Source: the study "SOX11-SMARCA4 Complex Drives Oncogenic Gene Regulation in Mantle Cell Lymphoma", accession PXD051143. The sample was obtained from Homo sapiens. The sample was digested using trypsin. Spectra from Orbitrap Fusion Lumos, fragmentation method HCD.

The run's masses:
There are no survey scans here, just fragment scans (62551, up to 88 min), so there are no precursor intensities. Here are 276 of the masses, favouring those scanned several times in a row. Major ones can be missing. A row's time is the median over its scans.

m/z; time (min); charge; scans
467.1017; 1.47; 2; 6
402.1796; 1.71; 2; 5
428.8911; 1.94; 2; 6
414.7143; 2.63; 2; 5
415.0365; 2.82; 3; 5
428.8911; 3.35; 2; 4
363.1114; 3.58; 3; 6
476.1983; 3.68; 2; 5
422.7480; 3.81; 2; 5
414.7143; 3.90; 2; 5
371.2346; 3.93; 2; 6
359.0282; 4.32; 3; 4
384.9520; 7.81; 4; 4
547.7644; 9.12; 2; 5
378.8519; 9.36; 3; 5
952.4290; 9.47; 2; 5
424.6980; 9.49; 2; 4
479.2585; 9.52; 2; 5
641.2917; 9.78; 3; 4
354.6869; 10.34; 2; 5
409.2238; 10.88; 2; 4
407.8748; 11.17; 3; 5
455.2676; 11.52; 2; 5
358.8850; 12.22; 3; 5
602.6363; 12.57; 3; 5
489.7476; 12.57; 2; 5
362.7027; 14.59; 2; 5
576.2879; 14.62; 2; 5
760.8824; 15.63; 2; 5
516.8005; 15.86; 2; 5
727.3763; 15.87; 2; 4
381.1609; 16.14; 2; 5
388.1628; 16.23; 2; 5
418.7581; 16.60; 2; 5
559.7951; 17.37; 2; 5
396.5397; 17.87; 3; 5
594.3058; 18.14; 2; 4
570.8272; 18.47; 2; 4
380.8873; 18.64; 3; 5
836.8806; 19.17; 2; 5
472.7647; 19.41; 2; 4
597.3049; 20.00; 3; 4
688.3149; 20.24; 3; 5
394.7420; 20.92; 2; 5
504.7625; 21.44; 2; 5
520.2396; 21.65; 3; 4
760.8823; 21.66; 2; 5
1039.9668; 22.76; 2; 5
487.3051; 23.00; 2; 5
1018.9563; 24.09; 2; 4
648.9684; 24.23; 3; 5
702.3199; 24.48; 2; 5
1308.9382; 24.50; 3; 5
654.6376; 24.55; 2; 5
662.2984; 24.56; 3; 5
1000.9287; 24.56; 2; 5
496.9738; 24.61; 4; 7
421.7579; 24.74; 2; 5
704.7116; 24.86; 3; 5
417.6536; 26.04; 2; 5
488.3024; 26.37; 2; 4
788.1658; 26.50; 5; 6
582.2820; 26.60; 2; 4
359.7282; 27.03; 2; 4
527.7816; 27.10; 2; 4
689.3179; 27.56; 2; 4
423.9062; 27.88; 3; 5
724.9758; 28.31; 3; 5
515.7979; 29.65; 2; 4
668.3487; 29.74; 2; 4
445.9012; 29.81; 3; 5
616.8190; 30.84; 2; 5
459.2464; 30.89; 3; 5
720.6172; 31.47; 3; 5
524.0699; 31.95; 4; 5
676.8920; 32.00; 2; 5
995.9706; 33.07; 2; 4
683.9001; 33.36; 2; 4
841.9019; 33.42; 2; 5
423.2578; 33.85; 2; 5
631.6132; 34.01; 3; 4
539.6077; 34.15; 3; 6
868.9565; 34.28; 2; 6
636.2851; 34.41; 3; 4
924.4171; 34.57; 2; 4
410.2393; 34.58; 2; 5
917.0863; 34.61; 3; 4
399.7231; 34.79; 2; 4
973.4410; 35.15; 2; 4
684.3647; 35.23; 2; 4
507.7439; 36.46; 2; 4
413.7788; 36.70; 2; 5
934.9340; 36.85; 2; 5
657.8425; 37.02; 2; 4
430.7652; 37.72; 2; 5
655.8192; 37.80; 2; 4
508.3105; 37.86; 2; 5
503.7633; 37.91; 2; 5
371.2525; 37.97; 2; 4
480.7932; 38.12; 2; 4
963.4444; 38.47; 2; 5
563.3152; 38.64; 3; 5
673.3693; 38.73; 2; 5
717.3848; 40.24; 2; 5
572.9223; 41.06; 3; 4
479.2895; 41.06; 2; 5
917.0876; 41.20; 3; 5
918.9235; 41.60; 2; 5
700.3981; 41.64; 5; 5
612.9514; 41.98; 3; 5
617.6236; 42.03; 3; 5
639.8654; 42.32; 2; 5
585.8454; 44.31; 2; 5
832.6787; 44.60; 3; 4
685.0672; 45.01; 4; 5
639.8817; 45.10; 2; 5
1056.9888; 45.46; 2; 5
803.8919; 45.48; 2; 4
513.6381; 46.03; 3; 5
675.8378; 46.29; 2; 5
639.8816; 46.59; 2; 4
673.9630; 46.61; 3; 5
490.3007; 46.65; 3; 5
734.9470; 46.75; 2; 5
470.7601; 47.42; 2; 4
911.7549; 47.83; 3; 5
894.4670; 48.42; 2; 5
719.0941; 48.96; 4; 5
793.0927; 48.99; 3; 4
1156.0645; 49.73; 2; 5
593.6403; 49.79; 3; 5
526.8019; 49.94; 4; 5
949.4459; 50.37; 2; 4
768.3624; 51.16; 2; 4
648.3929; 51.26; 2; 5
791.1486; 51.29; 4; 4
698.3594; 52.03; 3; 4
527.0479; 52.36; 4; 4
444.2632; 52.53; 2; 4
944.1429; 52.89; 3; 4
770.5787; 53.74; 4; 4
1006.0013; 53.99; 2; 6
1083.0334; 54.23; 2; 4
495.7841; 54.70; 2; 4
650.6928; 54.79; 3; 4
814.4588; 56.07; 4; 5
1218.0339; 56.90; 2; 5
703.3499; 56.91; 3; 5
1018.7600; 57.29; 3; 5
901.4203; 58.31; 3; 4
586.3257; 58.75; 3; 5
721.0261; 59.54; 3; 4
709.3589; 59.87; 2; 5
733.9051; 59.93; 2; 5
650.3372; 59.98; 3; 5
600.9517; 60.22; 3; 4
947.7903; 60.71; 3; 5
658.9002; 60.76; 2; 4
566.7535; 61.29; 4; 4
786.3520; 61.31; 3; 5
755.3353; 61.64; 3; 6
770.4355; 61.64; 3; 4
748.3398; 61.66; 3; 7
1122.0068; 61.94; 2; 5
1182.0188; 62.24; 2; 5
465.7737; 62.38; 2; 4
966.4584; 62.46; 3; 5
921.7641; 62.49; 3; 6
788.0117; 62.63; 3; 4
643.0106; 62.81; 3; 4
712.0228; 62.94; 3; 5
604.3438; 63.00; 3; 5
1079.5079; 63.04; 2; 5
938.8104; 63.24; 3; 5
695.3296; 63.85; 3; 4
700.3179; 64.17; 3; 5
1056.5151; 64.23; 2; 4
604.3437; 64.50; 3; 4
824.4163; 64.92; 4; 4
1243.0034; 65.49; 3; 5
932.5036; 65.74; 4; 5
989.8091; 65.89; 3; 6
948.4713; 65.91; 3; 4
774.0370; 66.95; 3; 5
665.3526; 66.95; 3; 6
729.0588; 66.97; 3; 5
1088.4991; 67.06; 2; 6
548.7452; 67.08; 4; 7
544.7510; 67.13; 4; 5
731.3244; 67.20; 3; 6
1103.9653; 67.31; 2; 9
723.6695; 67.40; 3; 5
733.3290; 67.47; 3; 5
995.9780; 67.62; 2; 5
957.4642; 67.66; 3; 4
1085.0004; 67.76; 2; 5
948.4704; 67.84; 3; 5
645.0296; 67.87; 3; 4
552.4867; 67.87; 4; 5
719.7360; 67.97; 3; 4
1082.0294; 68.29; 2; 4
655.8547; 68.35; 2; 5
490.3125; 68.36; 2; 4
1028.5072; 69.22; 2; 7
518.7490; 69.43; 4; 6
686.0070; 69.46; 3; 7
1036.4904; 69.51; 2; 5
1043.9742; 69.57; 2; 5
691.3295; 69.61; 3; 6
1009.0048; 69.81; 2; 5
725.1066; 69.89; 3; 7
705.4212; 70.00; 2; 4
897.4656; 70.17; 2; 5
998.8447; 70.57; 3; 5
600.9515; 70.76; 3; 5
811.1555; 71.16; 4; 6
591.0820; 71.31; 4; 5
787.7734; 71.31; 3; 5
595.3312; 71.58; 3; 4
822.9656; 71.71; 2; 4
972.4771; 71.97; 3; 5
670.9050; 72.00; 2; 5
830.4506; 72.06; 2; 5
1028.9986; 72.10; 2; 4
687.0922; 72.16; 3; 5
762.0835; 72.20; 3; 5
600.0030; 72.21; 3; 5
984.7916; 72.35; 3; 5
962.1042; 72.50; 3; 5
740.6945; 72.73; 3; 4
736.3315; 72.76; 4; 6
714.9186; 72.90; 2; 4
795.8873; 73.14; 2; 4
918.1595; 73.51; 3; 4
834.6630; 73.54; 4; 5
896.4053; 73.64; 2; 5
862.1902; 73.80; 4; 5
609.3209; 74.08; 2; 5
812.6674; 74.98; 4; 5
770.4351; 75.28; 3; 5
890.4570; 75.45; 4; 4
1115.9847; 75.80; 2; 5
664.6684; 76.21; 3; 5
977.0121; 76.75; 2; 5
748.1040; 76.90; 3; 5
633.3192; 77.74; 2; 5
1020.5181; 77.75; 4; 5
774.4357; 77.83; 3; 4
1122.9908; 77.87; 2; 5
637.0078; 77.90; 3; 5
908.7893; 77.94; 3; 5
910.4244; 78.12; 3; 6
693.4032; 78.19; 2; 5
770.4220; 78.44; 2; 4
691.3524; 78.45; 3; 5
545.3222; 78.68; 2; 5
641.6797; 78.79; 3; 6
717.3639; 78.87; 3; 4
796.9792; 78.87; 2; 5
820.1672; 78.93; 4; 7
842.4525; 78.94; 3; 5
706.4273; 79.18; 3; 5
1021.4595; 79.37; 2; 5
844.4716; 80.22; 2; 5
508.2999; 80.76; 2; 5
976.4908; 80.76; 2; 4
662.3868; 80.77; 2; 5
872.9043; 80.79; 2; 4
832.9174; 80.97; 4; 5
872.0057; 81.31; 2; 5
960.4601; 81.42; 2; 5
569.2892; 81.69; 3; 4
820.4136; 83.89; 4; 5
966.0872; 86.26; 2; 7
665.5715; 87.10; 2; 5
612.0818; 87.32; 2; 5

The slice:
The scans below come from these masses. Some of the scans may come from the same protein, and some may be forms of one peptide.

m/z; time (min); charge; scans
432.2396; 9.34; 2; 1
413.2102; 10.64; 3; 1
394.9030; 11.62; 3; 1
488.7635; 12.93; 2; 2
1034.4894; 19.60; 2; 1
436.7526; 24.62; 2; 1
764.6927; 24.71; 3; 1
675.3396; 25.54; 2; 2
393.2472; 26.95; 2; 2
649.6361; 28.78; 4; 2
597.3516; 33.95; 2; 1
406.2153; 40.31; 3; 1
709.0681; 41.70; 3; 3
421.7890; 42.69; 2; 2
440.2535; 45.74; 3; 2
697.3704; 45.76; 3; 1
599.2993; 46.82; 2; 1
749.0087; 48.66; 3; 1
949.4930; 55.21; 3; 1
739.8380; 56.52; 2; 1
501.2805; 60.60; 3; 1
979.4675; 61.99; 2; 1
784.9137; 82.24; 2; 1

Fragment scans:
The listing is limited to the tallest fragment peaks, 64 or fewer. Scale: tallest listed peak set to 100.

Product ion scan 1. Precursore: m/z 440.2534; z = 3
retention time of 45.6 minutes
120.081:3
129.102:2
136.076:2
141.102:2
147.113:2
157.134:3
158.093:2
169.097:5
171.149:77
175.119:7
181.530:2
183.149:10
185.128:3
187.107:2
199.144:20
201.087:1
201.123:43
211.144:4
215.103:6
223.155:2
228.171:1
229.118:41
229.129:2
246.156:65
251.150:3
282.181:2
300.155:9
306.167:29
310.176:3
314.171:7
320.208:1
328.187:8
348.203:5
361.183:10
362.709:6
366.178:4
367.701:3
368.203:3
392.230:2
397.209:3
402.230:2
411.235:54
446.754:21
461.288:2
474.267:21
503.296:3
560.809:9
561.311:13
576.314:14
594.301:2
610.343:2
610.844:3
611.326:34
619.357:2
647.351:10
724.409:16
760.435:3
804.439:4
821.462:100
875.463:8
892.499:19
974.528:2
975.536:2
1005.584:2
Assigned peaks: y1 +R = 175.119, y2 +A = 246.156, y3 +D = 361.183, y4 +L = 474.267, y5 +H = 611.326, y5++ = 306.167, y6 +L = 724.409, y6++ = 362.709, y7 +P = 821.462, y7++ = 411.235, y8 +A = 892.499, y8++ = 446.754, y9 +L = 1005.584, y9++ = 503.296, y10++ +D = 560.809, y11++ +V = 610.343, b2 +VV = 199.144, b3 +D = 314.171, y1-NH3 = 158.093, y2-NH3 = 229.129, y5-NH3 = 594.301, y7-NH3 = 804.439, y7-H2O++ = 402.230, a2 = 171.149, int AP-CO = 141.102, int LA-CO = 157.134, int AP = 169.097, int PL-CO = 183.149, int LA = 185.128, int VD-CO = 187.107, int DL-CO = 201.123, int PL = 211.144, int VD = 215.103, int LH-CO = 223.155, int DL = 229.118, int LH = 251.150, int LAP = 282.181, int DLA = 300.155, int VDL = 328.187, int PLH = 348.203, int HLD = 366.178, int DLAP = 397.209, int PLHL = 461.288, int PLHLD = 576.314, int PLHLDA = 647.351, y10++ isotope = 561.311
Top candidate: VVDLAPLHLDAR
Est. probability: 0.99
Other possibilities: none close

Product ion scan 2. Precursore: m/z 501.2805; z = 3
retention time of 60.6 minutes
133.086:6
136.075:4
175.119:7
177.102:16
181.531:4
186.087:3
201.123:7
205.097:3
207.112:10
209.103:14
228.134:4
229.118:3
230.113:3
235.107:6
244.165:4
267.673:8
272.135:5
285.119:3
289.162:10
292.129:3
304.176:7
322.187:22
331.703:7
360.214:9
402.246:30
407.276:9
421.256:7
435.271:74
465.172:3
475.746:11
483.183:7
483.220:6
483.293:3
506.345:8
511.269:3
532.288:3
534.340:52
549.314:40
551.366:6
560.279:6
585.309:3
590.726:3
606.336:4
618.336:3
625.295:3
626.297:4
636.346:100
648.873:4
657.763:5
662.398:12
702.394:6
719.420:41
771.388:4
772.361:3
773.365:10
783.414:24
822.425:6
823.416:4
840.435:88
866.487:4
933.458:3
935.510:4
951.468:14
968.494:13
Assigned peaks: y1 +R = 175.119, y2 +N = 289.162, y3 +L = 402.246, y4 +F = 549.314, y5 +S = 636.346, y6 +F = 783.414, y7 +G = 840.435, y8 +Q = 968.494, b2 +HA = 209.103, b3 +L = 322.187, b4 +I = 435.271, b5 +V = 534.340, b5++ = 267.673, b6 +Q = 662.398, b6++ = 331.703, b7 +G = 719.420, b7++ = 360.214, b8 +F = 866.487, y2-NH3 = 272.135, y4-NH3 = 532.288, y5-H2O = 618.336, y7-H2O = 822.425, y7-NH3 = 823.416, y8-NH3 = 951.468, y8-H2O++ = 475.746, b3-H2O = 304.176, b7-NH3 = 702.394, b9-H2O = 935.510, a4 = 407.276, a5 = 506.345, int GF-CO = 177.102, int QG = 186.087, int GF = 205.097, int FS-CO = 207.112, int VQ = 228.134, int FS = 235.107, int GFS = 292.129
Top candidate: HALIVQGFSFLNR
Est. probability: 0.99
Other possibilities: none close

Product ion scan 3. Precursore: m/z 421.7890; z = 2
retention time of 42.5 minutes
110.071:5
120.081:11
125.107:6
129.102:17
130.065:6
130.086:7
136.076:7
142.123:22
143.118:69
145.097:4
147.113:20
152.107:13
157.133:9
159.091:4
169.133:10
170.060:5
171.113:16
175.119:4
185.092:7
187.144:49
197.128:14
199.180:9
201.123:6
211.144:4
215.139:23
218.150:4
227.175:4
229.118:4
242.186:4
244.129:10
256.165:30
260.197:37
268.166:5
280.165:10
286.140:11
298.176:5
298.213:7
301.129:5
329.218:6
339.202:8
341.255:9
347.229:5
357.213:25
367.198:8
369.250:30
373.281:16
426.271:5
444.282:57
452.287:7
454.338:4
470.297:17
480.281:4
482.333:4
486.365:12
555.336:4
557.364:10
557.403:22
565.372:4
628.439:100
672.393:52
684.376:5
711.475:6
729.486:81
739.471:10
Assigned peaks: y1 +K = 147.113, y2 +L = 260.197, y3 +I = 373.281, y4 +L = 486.365, y5 +A = 557.403, y6 +A = 628.439, y7 +T = 729.486, b2 +LT = 215.139, b4 +AA = 357.213, b5 +L = 470.297, y1-H2O = 129.102, y1-NH3 = 130.086, y2-H2O = 242.186, y7-H2O = 711.475, b2-H2O = 197.128, b3-H2O = 268.166, b4-H2O = 339.202, b5-H2O = 452.287, b6-H2O = 565.372, a2 = 187.144, a4 = 329.218, int LI-CO = 199.180, int LI = 227.175, int TAA = 244.129, int AAL = 256.165, int ALI = 298.213, int AALI = 369.250
Top candidate: LTAALILK
Est. probability: 0.99
Other possibilities: none close
Another precursor seems to contribute: GLDIPSIK (2+, m/z 421.75): b2 = 171.113, b3 = 286.140, y3 = 347.229, y4 = 444.282, y5 = 557.364, y6 = 672.393

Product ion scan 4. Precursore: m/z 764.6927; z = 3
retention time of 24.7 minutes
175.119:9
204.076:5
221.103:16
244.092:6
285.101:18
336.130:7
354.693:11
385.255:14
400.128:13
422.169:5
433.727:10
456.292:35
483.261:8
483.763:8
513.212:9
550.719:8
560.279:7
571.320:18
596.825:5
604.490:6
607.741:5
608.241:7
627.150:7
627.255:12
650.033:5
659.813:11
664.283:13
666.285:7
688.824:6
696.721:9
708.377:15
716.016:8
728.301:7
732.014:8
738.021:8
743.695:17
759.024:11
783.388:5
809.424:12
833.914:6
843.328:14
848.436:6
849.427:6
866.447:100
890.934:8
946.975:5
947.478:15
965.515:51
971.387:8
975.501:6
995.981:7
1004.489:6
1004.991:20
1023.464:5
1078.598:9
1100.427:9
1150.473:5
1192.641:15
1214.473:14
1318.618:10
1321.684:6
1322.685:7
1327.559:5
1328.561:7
Assigned peaks: y1 +R = 175.119, y3 +PI = 385.255, y4 +A = 456.292, y5 +D = 571.320, y6 +H = 708.377, y6++ = 354.693, y7 +T = 809.424, y8 +G = 866.447, y8++ = 433.727, y9 +V = 965.515, y9++ = 483.261, y10 +L = 1078.598, y11 +N = 1192.641, y11++ = 596.825, y12 +E = 1321.684, y17++ = 946.975, y18++ +D = 1004.489, b2 +M[+15.9949]H = 285.101, b3 +D = 400.128, b4 +L = 513.212, b5 +N = 627.255, b6 +T = 728.301, b7 +D = 843.328, b7++ = 422.169, b8 +Q = 971.387, b9 +E = 1100.427, b9++ = 550.719, b10 +N = 1214.473, b10++ = 607.741, b11 +L = 1327.559, b11++ = 664.283, y8-H2O = 848.436, y8-NH3 = 849.427, y18-NH3++ = 995.981, b2-CH4SO = 221.103, b3-CH4SO = 336.130, b10-CH4SO = 1150.473, precursor-NH3+++ = 759.024, int DQ = 244.092, y9++ isotope = 483.763, b10++ isotope = 608.241, y12 isotope = 1322.685, b11 isotope = 1328.561
Top candidate: M[+15.9949]HDLNTDQENLVGTHDAPIR
Est. probability: 0.99
Other possibilities: none close

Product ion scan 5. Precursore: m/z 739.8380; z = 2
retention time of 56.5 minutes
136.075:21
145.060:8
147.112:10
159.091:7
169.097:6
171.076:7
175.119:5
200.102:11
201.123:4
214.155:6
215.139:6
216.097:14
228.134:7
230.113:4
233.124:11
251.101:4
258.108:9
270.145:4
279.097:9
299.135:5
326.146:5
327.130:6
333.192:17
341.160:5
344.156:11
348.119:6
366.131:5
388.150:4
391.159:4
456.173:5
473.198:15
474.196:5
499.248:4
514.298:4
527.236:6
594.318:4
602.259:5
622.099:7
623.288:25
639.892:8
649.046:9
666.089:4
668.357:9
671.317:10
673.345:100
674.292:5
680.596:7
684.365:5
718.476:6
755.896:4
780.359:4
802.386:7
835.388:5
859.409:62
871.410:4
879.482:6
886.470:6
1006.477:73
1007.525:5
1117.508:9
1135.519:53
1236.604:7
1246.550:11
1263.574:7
Assigned peaks: y1 +K = 147.112, y2 +W = 333.192, y5 +PGW = 673.345, y6 +E = 802.386, y7 +G = 859.409, y8 +F = 1006.477, y9 +E = 1135.519, y10 +Q = 1263.574, b2 +SG = 145.060, b3 +A = 216.097, b4 +Q = 344.156, b5 +E = 473.198, y9-H2O = 1117.508, y10-NH3 = 1246.550, y10-H2O++ = 623.288, b4-H2O = 326.146, b4-NH3 = 327.130, b5-NH3 = 456.173, b6-H2O = 602.259, int AQ = 200.102, int QE-CO = 230.113, int QE = 258.108, int PGW = 341.160, int PGWW = 527.236, imm. W = 159.091
Top candidate: SGAQEFGEPGWWK
Est. probability: 0.99
Other possibilities: none close

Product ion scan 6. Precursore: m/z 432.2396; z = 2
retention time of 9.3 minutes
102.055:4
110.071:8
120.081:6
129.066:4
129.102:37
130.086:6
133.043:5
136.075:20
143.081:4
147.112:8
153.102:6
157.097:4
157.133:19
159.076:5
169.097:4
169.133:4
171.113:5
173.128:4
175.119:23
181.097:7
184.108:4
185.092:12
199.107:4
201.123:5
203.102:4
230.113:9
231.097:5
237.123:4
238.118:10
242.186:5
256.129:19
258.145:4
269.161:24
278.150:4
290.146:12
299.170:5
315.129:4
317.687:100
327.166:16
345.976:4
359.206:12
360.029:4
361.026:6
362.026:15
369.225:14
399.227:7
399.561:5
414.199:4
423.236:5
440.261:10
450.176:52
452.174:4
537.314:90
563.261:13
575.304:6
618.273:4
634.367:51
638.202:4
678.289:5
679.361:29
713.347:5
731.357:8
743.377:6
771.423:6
Assigned peaks: y1 +R = 175.119, y3 +PP = 369.225, y4 +A = 440.261, y5 +P = 537.314, y5++ = 269.161, y6 +P = 634.367, y6++ = 317.687, b2 +GA = 129.066, b3 +T = 230.113, b4 +P = 327.166, y7-H2O++ = 359.206, a4 = 299.170, precursor-H2O++ = 423.236, int PA = 169.097, int TP-CO = 171.113, int TP-H2O = 181.097, int TP = 199.107
Top candidate: GATPPAPPR
Est. probability: 0.99
Other possibilities: none close
Another precursor seems to contribute: LKTEGSDLC[+57.0215]DR (3+, m/z 431.87): b2 = 242.186, y2 = 290.146, y3 = 450.176, y4 = 563.261, y5 = 678.289, b7 = 731.357

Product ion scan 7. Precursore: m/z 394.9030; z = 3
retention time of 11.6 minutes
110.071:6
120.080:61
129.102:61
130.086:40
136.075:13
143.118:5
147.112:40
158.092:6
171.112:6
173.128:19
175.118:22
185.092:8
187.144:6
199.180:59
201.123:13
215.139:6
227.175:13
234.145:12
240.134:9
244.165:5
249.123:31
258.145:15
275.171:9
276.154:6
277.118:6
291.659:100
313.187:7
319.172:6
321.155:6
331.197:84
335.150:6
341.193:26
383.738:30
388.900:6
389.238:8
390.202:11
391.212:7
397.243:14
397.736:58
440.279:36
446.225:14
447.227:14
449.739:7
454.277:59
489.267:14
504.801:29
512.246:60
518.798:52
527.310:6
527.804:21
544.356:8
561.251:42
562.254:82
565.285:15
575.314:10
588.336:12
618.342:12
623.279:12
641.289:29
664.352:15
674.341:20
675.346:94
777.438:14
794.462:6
Assigned peaks: y1 +K = 147.112, y2 +E = 276.154, y3 +L = 389.238, b4++ = 234.145, b5++ +D = 291.659, b6++ +V = 341.193, b7 +I = 794.462, b7++ = 397.736, b8++ +L = 454.277, b9++ +E = 518.798, y1-H2O = 129.102, y1-NH3 = 130.086, y2-H2O = 258.145, b5-NH3 = 565.285, b6-NH3 = 664.352, b7-NH3 = 777.438, precursor-H2O+++ = 388.900
Top candidate: GRRPDVILEK
Est. probability: 0.99
Other possibilities: none close

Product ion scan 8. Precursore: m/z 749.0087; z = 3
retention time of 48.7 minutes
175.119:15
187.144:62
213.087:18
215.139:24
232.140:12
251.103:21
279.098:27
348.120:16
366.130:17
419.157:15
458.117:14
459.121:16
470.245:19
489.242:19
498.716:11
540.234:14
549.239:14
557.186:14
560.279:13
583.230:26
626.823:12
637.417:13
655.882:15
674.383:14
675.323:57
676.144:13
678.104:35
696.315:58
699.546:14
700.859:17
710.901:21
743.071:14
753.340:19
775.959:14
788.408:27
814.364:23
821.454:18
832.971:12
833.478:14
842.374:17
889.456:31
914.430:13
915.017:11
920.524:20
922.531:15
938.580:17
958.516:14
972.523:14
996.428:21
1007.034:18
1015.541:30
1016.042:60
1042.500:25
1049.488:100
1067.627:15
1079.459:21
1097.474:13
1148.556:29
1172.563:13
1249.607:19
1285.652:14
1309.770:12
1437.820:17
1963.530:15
Assigned peaks: y1 +R = 175.119, y2 +G = 232.140, y4 +QE = 489.242, y5 +W = 675.323, y6 +L = 788.408, y7 +T = 889.456, y8 +C[+57.0215] = 1049.488, y9 +V = 1148.556, y10 +T = 1249.607, b5 = 583.230, b6 +I = 696.315, b7 +G = 753.340, b9 +NE = 996.428, b9++ = 498.716, b10 +T = 1097.474, b10++ = 549.239, b10-H2O = 1079.459, b10-H2O++ = 540.234
Top candidate: HC[+57.0215]E[+14.0157]AAIGNETVC[+57.0215]TLWQEGR
Est. probability: 0.65
Other possibilities: HC[+57.0215]E[+14.0157]AALGNETVC[+57.0215]TLWQEGR (0.20); something else (0.15)
The I/L forms fit the peaks equally well.

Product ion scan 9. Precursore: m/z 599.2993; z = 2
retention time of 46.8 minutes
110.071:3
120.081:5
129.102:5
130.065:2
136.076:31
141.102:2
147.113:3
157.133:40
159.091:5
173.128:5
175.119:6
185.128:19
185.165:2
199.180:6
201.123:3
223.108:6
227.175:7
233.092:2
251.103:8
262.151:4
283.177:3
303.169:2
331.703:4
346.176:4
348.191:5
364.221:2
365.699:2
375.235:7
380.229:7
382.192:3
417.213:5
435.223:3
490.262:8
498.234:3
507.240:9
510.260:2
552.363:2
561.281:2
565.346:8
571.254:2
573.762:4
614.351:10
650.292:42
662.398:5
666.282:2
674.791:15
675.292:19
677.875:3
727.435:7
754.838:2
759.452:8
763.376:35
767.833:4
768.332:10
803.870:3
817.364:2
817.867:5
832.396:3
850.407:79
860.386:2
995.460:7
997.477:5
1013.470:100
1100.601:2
Assigned peaks: y1 +R = 175.119, y2 +S = 262.151, y3 +L = 375.235, y4 +D = 490.262, y5 +C[+57.0215] = 650.292, y6 +L = 763.376, y6++ = 382.192, y7 +S = 850.407, y8 +Y = 1013.470, y8++ = 507.240, b2 +AI = 185.128, b3 +Y = 348.191, b4 +S = 435.223, y7-H2O = 832.396, y8-H2O = 995.460, y8-H2O++ = 498.234, b4-H2O = 417.213, a2 = 157.133, int SL-CO = 173.128, int SL = 201.123, int YS-CO = 223.108, int YS-H2O = 233.092, int YS = 251.103, imm. Y = 136.076
Top candidate: AIYSLC[+57.0215]DLSR
Est. probability: 0.99
Other possibilities: none close

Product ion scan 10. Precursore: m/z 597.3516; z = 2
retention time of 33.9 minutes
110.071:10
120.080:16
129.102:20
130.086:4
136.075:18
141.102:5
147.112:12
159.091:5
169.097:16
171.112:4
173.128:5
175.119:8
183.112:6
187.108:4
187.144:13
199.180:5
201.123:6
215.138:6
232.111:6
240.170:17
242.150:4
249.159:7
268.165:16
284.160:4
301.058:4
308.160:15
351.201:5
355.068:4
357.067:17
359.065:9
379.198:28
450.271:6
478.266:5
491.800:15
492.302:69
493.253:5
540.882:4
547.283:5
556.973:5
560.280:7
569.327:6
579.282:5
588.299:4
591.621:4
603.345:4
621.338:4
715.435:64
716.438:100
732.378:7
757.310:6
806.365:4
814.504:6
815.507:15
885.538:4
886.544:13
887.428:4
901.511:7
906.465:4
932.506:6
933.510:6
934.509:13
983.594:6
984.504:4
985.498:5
Assigned peaks: y1 +K = 147.112, y4 +AM[+15.9949]L = 478.266, b5 = 603.345, b6 +L = 716.438, b8 +AM[+15.9949] = 934.509, y1-H2O = 129.102, y1-NH3 = 130.086, b9-CH4SO = 983.594, imm. F = 120.080
Top candidate: KVVEFLAM[+15.9949]LK
Est. probability: 0.90
Other possibilities: none close

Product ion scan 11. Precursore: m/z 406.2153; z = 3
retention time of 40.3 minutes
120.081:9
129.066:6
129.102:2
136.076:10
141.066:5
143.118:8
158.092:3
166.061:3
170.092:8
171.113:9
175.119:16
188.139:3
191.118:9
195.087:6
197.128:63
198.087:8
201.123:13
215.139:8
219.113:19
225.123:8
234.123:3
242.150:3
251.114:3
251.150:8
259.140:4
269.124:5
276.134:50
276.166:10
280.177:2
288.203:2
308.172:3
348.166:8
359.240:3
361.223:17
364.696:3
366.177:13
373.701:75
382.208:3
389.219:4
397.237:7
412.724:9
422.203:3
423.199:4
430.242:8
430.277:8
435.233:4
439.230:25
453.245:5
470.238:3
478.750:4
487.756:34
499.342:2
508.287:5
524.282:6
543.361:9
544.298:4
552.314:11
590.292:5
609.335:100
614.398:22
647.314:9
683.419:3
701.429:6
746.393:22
Assigned peaks: y1 +R = 175.119, y2 +T = 276.166, y3 +Y = 439.230, y4 +L = 552.314, y5 +G = 609.335, y6 +H = 746.393, y6++ = 373.701, y7++ +L = 430.242, y8++ +D = 487.756, y9++ +L = 544.298, y1-NH3 = 158.092, y2-NH3 = 259.140, y3-NH3 = 422.203, y6-H2O++ = 364.696, y8-H2O++ = 478.750, b2-H2O = 225.123, b5-H2O = 590.292, b6-H2O = 647.314, a2 = 215.139, int GL-CO = 143.118, int GL = 171.113, int HG = 195.087, int LH = 251.150, int LHG = 308.172, int DLH = 366.177, int DLHG = 423.199, imm. Y = 136.076
Top candidate: ELDLHGLYTR
Est. probability: 0.99
Other possibilities: none close

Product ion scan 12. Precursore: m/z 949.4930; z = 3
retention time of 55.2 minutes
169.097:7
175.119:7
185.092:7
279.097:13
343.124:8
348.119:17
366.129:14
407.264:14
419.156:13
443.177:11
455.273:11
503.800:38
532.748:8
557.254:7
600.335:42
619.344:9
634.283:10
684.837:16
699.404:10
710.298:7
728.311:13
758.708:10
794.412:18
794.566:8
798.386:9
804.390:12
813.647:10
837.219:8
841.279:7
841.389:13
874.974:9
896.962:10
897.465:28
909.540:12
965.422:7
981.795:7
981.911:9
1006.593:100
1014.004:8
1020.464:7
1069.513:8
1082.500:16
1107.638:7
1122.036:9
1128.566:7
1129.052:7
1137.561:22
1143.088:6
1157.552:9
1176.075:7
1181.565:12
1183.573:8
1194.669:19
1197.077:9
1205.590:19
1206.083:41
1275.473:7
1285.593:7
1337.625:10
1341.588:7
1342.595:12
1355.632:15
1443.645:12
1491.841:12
Assigned peaks: y5 = 600.335, y6 +V = 699.404, y8 +PI = 909.540, y8++ = 455.273, y9 +P = 1006.593, y9++ = 503.800, y10 +T = 1107.638, y11 +S = 1194.669, y14 +PSI = 1491.841, b2 +SP = 185.092, b4 +EE = 443.177, b7 +PST = 728.311, b11 = 1082.500, b12 +V = 1181.565, b14 +SS = 1355.632, b7-H2O = 710.298, b10-H2O = 965.422, b14-H2O = 1337.625, int PPIV = 407.264, int PPIVPD = 619.344
Top candidate: SPEEPSTPGTVVSSPSISTPPIVPDIQK
Est. probability: 0.90
Other possibilities: none close

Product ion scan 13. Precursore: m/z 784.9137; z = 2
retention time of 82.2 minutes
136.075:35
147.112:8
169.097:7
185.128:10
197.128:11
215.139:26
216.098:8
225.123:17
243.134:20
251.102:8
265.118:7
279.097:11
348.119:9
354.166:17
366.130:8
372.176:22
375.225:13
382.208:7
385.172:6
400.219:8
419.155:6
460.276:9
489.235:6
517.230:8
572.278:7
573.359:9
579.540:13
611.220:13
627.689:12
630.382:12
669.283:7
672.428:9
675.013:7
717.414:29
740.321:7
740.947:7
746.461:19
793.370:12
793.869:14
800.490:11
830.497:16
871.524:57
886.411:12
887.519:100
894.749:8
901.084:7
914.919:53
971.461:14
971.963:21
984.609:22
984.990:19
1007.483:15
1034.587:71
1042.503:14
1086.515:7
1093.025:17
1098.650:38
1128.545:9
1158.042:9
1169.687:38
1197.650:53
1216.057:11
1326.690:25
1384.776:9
Assigned peaks: y1 +K = 147.112, y3 +LD = 375.225, y6 +AAI = 630.382, y7 +S = 717.414, y8 +L = 830.497, y9 +G = 887.519, y10 +F = 1034.587, y11 +Y = 1197.650, y12 +E = 1326.690, b2 +EL = 243.134, b3 +E = 372.176, b2-H2O = 225.123, b3-H2O = 354.166, b4-H2O = 517.230, a2 = 215.139, int AI = 185.128, imm. Y = 136.075
Top candidate: ELEYFGLSAAILDK
Est. probability: 0.99
Other possibilities: none close

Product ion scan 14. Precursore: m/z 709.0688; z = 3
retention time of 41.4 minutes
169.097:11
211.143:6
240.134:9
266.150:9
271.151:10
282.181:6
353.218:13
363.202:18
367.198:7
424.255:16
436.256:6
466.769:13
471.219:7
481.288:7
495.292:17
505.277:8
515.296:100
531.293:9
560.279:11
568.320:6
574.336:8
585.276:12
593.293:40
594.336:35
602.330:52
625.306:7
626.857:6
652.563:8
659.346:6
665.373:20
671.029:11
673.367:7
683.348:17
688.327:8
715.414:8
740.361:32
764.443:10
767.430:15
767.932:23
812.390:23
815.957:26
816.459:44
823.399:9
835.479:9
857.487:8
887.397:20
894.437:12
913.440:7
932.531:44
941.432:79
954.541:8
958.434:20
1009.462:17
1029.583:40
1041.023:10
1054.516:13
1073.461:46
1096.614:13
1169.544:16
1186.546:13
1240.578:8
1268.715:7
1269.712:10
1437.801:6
Assigned peaks: y6 = 594.336, y7 +A = 665.373, y8 +V = 764.443, y9 +A = 835.479, y10 +P = 932.531, y10++ = 466.769, y11 +P = 1029.583, y11++ = 515.296, y14 +PAA = 1268.715, y17++ +PPA = 767.430, y18++ +P = 815.957, b3 +AAP = 240.134, b4 +L = 353.218, b5 +A = 424.255, b6 +A = 495.292, b10 = 857.487, b11 +P = 954.541, b13 +AA = 1096.614, b7-H2O = 574.336, int APP = 266.150, int APL = 282.181, int APPP = 363.202, int PPAVA = 436.256, int PPAPAA = 505.277, int PPPAPA = 531.293, y17++ isotope = 767.932, y18++ isotope = 816.459, y14 isotope = 1269.712
Top candidate: AAPLAAPPPAPAAPPAVAPPAGPR
Est. probability: 0.99
Other possibilities: none close

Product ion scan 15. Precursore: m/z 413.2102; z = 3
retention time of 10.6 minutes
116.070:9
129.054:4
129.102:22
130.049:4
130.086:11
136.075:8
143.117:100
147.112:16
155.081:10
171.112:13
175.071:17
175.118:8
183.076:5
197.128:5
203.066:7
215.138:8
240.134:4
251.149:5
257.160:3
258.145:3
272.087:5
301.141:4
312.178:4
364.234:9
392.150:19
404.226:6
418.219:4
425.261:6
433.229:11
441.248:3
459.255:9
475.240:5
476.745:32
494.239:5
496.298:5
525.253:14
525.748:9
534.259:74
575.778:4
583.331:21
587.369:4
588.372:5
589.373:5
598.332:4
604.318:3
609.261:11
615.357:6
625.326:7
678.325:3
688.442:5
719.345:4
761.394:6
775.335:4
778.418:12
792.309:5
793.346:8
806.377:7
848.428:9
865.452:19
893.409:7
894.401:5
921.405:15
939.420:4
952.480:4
Assigned peaks: y1 +K = 147.112, y4 +PSQ = 459.255, y5 +R = 615.357, y6 +Y = 778.418, y7 +S = 865.452, y7++ = 433.229, y8 +S = 952.480, y8++ = 476.745, y9++ +D = 534.259, b2 +GI = 171.112, y1-H2O = 129.102, y1-NH3 = 130.086, y2-H2O = 257.160, y4-H2O = 441.248, y5-NH3 = 598.332, y6-NH3 = 761.394, y7-NH3 = 848.428, y9-H2O++ = 525.253, y9-NH3++ = 525.748, a2 = 143.117, a3 = 258.145, int SS = 175.071, int DS = 203.066, imm. Y = 136.075
Top candidate: GIDSSYRPSQK
Est. probability: 0.99
Other possibilities: none close

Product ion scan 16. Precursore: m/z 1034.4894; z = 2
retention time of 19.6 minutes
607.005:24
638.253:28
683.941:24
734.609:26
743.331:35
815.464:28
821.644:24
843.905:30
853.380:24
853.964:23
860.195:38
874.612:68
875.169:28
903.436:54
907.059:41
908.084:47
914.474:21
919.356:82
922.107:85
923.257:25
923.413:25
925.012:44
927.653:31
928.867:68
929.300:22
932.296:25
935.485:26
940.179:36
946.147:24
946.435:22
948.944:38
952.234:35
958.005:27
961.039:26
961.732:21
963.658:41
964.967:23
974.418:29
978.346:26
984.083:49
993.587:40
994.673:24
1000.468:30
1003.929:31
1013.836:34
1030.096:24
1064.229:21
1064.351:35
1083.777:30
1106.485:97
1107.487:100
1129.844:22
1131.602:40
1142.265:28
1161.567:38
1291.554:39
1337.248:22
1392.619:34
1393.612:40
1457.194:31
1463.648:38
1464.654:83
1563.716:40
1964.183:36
Assigned peaks: y7 = 743.331, y10 +PHE = 1106.485, y12 +GQ = 1291.554, y13 +T = 1392.619, y14 +A = 1463.648, y10 isotope = 1107.487, y13 isotope = 1393.612
Top candidate: YLTQVATGQPHEGSSYSSR
Est. probability: 0.90
Other possibilities: none close

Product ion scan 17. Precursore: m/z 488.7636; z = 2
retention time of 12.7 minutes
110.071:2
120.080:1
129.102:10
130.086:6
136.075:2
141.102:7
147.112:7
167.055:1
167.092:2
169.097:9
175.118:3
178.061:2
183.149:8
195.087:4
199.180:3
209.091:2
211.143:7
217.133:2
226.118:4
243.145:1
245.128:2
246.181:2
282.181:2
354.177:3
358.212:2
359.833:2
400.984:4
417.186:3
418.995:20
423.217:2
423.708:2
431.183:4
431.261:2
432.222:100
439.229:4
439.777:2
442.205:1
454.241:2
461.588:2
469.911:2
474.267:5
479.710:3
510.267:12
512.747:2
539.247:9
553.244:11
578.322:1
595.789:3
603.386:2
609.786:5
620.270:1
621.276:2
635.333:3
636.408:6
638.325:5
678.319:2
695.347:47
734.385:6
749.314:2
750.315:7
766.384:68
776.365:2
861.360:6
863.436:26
Assigned peaks: y1 +R = 175.118, y3 +TY = 439.229, y4 +A = 510.267, y5 +Q = 638.325, y6 +G = 695.347, y7 +A = 766.384, y8 +P = 863.436, y8++ = 432.222, b2 +LP = 211.143, b3 +A = 282.181, y6-NH3 = 678.319, y8-H2O++ = 423.217, y8-NH3++ = 423.708, a2 = 183.149, int PA-CO = 141.102, int PA = 169.097, int PAG = 226.118, int PAGQ = 354.177, imm. Y = 136.075
Top candidate: LPAGQATYR
Est. probability: 0.99
Other possibilities: none close

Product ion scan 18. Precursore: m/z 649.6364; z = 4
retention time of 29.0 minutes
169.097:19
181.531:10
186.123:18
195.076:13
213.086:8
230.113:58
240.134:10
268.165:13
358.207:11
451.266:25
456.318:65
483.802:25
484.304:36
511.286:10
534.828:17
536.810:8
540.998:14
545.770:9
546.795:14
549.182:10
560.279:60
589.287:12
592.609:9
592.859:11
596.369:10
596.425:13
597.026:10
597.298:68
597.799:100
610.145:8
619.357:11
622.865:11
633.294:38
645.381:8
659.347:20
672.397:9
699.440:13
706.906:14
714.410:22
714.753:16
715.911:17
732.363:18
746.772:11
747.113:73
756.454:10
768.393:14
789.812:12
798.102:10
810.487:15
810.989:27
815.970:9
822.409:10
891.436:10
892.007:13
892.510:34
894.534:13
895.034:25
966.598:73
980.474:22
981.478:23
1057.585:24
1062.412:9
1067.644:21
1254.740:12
Assigned peaks: y4 = 456.318, y6 +KD = 699.440, y9 +PAV = 966.598, y9++ = 483.802, y10 +T = 1067.644, y16++ = 810.487, y18++ +PA = 894.534, y22+++ = 746.772, b2 +TQ = 230.113, b3 +K = 358.207, b2-NH3 = 213.086, precursor-NH3++++ = 645.381, int APA = 240.134, int PAV = 268.165, int QKPP = 451.266, int PAVKD = 511.286, int PPQKPA = 619.357, y16++ isotope = 810.989, y18++ isotope = 895.034
Top candidate: TQKPPQKPAPAVVSVTPAVKDPLVK
Est. probability: 0.90
Other possibilities: none close

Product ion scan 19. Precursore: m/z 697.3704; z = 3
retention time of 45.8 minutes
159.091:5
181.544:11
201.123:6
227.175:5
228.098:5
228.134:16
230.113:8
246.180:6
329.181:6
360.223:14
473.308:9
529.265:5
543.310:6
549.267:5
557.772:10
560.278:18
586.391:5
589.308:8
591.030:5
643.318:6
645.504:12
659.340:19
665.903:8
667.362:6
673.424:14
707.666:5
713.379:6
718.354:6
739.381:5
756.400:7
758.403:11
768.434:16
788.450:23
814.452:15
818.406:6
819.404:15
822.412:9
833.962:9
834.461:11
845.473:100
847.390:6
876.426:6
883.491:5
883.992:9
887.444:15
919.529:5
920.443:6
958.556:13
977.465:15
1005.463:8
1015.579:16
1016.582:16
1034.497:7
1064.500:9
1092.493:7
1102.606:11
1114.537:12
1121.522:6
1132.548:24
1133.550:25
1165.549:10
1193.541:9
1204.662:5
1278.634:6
Assigned peaks: y2 +VK = 246.180, y3 +N = 360.223, y4 +L = 473.308, y5 +L = 586.391, y6 +S = 673.424, y7 +D = 788.450, y8 +G = 845.473, y9 +I = 958.556, y10 +G = 1015.579, y11 +S = 1102.606, b6 = 659.340, b7 +V = 758.403, b8 +E = 887.444, b11 +TSG = 1132.548, b10-H2O++ = 529.265, b11-H2O = 1114.537, b11-H2O++ = 557.772, b13-NH3++ = 643.318, int SL = 201.123, int LL = 227.175, int LN = 228.134, y10 isotope = 1016.582, b11 isotope = 1133.550
Top candidate: SSQKVEVETSGIGDSLLNVK
Est. probability: 0.99
Other possibilities: none close

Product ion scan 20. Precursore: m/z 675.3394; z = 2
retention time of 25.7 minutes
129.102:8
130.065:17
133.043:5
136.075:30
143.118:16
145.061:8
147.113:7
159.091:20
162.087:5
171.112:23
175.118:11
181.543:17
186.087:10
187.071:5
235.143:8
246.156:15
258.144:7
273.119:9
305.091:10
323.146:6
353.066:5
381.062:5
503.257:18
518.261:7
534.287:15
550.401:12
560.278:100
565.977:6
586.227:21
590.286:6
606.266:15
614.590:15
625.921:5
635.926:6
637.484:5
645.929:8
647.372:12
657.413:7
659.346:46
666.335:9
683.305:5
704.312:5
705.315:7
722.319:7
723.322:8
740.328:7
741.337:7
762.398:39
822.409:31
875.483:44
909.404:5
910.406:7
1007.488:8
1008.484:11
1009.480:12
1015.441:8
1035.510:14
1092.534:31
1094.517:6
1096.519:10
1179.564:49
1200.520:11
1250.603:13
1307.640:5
Assigned peaks: y1 +K = 147.113, y5 = 534.287, y6 +I = 647.372, y7 +D = 762.398, y8 +L = 875.483, y9 +C[+57.0215] = 1035.510, y9++ = 518.261, y10 +G = 1092.534, y11 +S = 1179.564, y11++ = 590.286, y12 +A = 1250.603, b2 +VA = 171.112, b3 +S = 258.144, y1-H2O = 129.102, a2 = 143.118, precursor-H2O++ = 666.335, int SGC[+57.0215] = 305.091, imm. C(cam) = 133.043
Top candidate: VASGC[+57.0215]LDINSSVK
Est. probability: 0.99
Other possibilities: none close

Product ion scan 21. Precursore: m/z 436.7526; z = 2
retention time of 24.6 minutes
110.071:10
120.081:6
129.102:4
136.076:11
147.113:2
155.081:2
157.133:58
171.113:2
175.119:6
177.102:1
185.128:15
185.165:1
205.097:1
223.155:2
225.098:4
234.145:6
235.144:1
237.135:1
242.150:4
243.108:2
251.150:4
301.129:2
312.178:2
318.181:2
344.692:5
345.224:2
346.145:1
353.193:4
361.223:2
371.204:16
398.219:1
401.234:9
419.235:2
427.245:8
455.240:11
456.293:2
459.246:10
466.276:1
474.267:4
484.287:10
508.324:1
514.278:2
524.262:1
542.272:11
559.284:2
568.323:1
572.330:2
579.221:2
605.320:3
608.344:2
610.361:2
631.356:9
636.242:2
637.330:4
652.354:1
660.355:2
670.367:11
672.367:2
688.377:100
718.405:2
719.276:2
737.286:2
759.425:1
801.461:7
Assigned peaks: y1 +K = 147.113, y2 +S = 234.145, y3 +H = 371.204, y4 +L = 484.287, y5 +F = 631.356, y6 +G = 688.377, y6++ = 344.692, y7 +L = 801.461, y7++ = 401.234, b2 +AL = 185.128, b3 +G = 242.150, y1-H2O = 129.102, y3-H2O = 353.193, y4-H2O = 466.276, y6-H2O = 670.367, a2 = 157.133, int LG = 171.113, int GF-CO = 177.102, int GF = 205.097, int LH-CO = 223.155, int HS = 225.098, int LH = 251.150, int LGF = 318.181, int FLH = 398.219, int GFLH = 455.240, imm. H = 110.071, imm. F = 120.081
Top candidate: ALGFLHSK
Est. probability: 0.99
Other possibilities: none close

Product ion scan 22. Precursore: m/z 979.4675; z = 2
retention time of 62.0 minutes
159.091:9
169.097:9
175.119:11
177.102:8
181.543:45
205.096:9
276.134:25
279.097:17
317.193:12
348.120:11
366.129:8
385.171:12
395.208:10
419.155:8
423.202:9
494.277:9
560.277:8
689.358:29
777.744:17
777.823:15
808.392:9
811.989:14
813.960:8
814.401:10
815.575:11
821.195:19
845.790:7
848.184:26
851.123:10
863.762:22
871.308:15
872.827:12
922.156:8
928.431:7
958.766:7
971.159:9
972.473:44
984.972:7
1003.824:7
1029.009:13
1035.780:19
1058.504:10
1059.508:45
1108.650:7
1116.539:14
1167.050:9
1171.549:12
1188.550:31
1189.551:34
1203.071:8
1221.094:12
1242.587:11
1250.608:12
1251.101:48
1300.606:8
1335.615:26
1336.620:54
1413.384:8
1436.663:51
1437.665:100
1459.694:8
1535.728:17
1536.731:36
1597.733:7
Assigned peaks: y1 +R = 175.119, y3 +AA = 317.193, y6 +AK[+58.0055]D = 689.358, y9 +PAD = 972.473, y10 +S = 1059.508, y11 +E = 1188.550, y12 +F = 1335.615, y13 +T = 1436.663, y14 +V = 1535.728, b2 +GF = 205.096, b3 +A = 276.134, b4 +F = 423.202, a2 = 177.102, a4 = 395.208, int ESPA = 385.171, y11 isotope = 1189.551
Top candidate: GFAFVTFESPADAK[+58.0055]DAAR
Est. probability: 0.70
Other possibilities: something else (0.30)

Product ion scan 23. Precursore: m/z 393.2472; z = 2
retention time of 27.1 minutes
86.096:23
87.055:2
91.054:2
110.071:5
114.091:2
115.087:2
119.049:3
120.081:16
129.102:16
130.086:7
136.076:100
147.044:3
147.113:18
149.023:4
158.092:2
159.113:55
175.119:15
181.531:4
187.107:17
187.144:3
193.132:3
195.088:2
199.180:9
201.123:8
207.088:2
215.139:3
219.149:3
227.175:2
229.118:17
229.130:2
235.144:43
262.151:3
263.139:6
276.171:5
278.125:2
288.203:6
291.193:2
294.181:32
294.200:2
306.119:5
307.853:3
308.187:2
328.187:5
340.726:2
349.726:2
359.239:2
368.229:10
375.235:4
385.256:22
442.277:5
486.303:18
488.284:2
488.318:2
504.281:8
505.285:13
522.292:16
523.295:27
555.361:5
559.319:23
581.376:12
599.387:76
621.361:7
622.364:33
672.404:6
Assigned peaks: y1 +R = 175.119, y2 +L = 288.203, y3 +P = 385.256, y4 +T = 486.303, y5 +L = 599.387, b2 +SV = 187.107, y1-NH3 = 158.092, y3-NH3 = 368.229, y4-NH3++ = 235.144, y5-H2O = 581.376, y5-H2O++ = 291.193, y6-H2O++ = 340.726, a2 = 159.113, imm. L/I = 86.096
Top candidate: SVLTPLR
Est. probability: 0.99
Other possibilities: none close
Another precursor seems to contribute: LIAELAR (2+, m/z 393.25): b2 = 227.175, y3 = 359.239, y4 = 488.284, y5 = 559.319, y6 = 672.404

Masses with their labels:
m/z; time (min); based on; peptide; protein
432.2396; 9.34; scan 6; GATPPAPPR; SAMD1
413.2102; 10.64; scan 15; GIDSSYRPSQK; INTS12
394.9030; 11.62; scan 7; GRRPDVILEK; KAT14
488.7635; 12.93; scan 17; LPAGQATYR; KAT14
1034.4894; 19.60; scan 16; YLTQVATGQPHEGSSYSSR; MED11
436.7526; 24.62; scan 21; ALGFLHSK; INTS12
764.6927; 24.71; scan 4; M[+15.9949]HDLNTDQENLVGTHDAPIR; BUB3
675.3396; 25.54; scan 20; VASGC[+57.0215]LDINSSVK; PCCB
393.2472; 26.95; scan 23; SVLTPLR; ZC3H11A
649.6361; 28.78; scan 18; TQKPPQKPAPAVVSVTPAVKDPLVK; INTS12
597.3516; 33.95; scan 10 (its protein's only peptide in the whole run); KVVEFLAM[+15.9949]LK; MAGEC1 (rests on one peptide)
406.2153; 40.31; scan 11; ELDLHGLYTR; ARID2
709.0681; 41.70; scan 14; AAPLAAPPPAPAAPPAVAPPAGPR; SAMD1
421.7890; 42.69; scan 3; LTAALILK; ARID2
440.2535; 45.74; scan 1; VVDLAPLHLDAR; GTF3C3
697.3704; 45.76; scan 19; SSQKVEVETSGIGDSLLNVK; ZC3H11A
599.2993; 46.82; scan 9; AIYSLC[+57.0215]DLSR; GTF3C3
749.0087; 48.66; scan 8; HC[+57.0215]E[+14.0157]AAIGNETVC[+57.0215]TLWQEGR (I or L uncertain); ZC3H11A (or a close relative)
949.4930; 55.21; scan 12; SPEEPSTPGTVVSSPSISTPPIVPDIQK; PCF11
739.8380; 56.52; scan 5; SGAQEFGEPGWWK; KAT14
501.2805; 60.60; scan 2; HALIVQGFSFLNR; GTF3C3
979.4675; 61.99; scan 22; GFAFVTFESPADAK[+58.0055]DAAR (uncertain); RBMX (or a close relative), if the peptide is right
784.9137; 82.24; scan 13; ELEYFGLSAAILDK; GTF3C3

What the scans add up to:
- Scans 1, 2, 9 and 13: 4 peptides of General transcription factor 3C polypeptide 3 (GTF3C3, Q9Y5Q9). These scans cover residues 482-493, 632-641, 667-680 and 790-802 of its 886 residues.
- Scans 3 and 11: 2 peptides of AT-rich interactive domain-containing protein 2 (ARID2, Q68CP9). These scans cover residues 44-53 and 1770-1777 of its 1835 residues.
- Scans 5, 7 and 17: 3 peptides of Cysteine-rich protein 2-binding protein (KAT14, Q9H8E8). These scans cover residues 191-203, 297-306 and 536-544 of its 782 residues.
- Scans 6 and 14: 2 peptides of Sterile alpha motif domain-containing protein 1 (SAMD1, Q6SPF0). These scans cover residues 105-113 and 174-197 of its 538 residues.
- Scans 8, 19 and 23: 3 peptides of Zinc finger CCCH domain-containing protein 11A (ZC3H11A, O75152). These scans cover residues 26-44, 576-582 and 616-635 of its 810 residues. 1 of the peptides could also come from a close relative.
- Scans 15, 18 and 21: 3 peptides of Integrator complex subunit 12 (INTS12, Q96CB8). These scans cover residues 16-23, 42-52 and 223-247 of its 462 residues.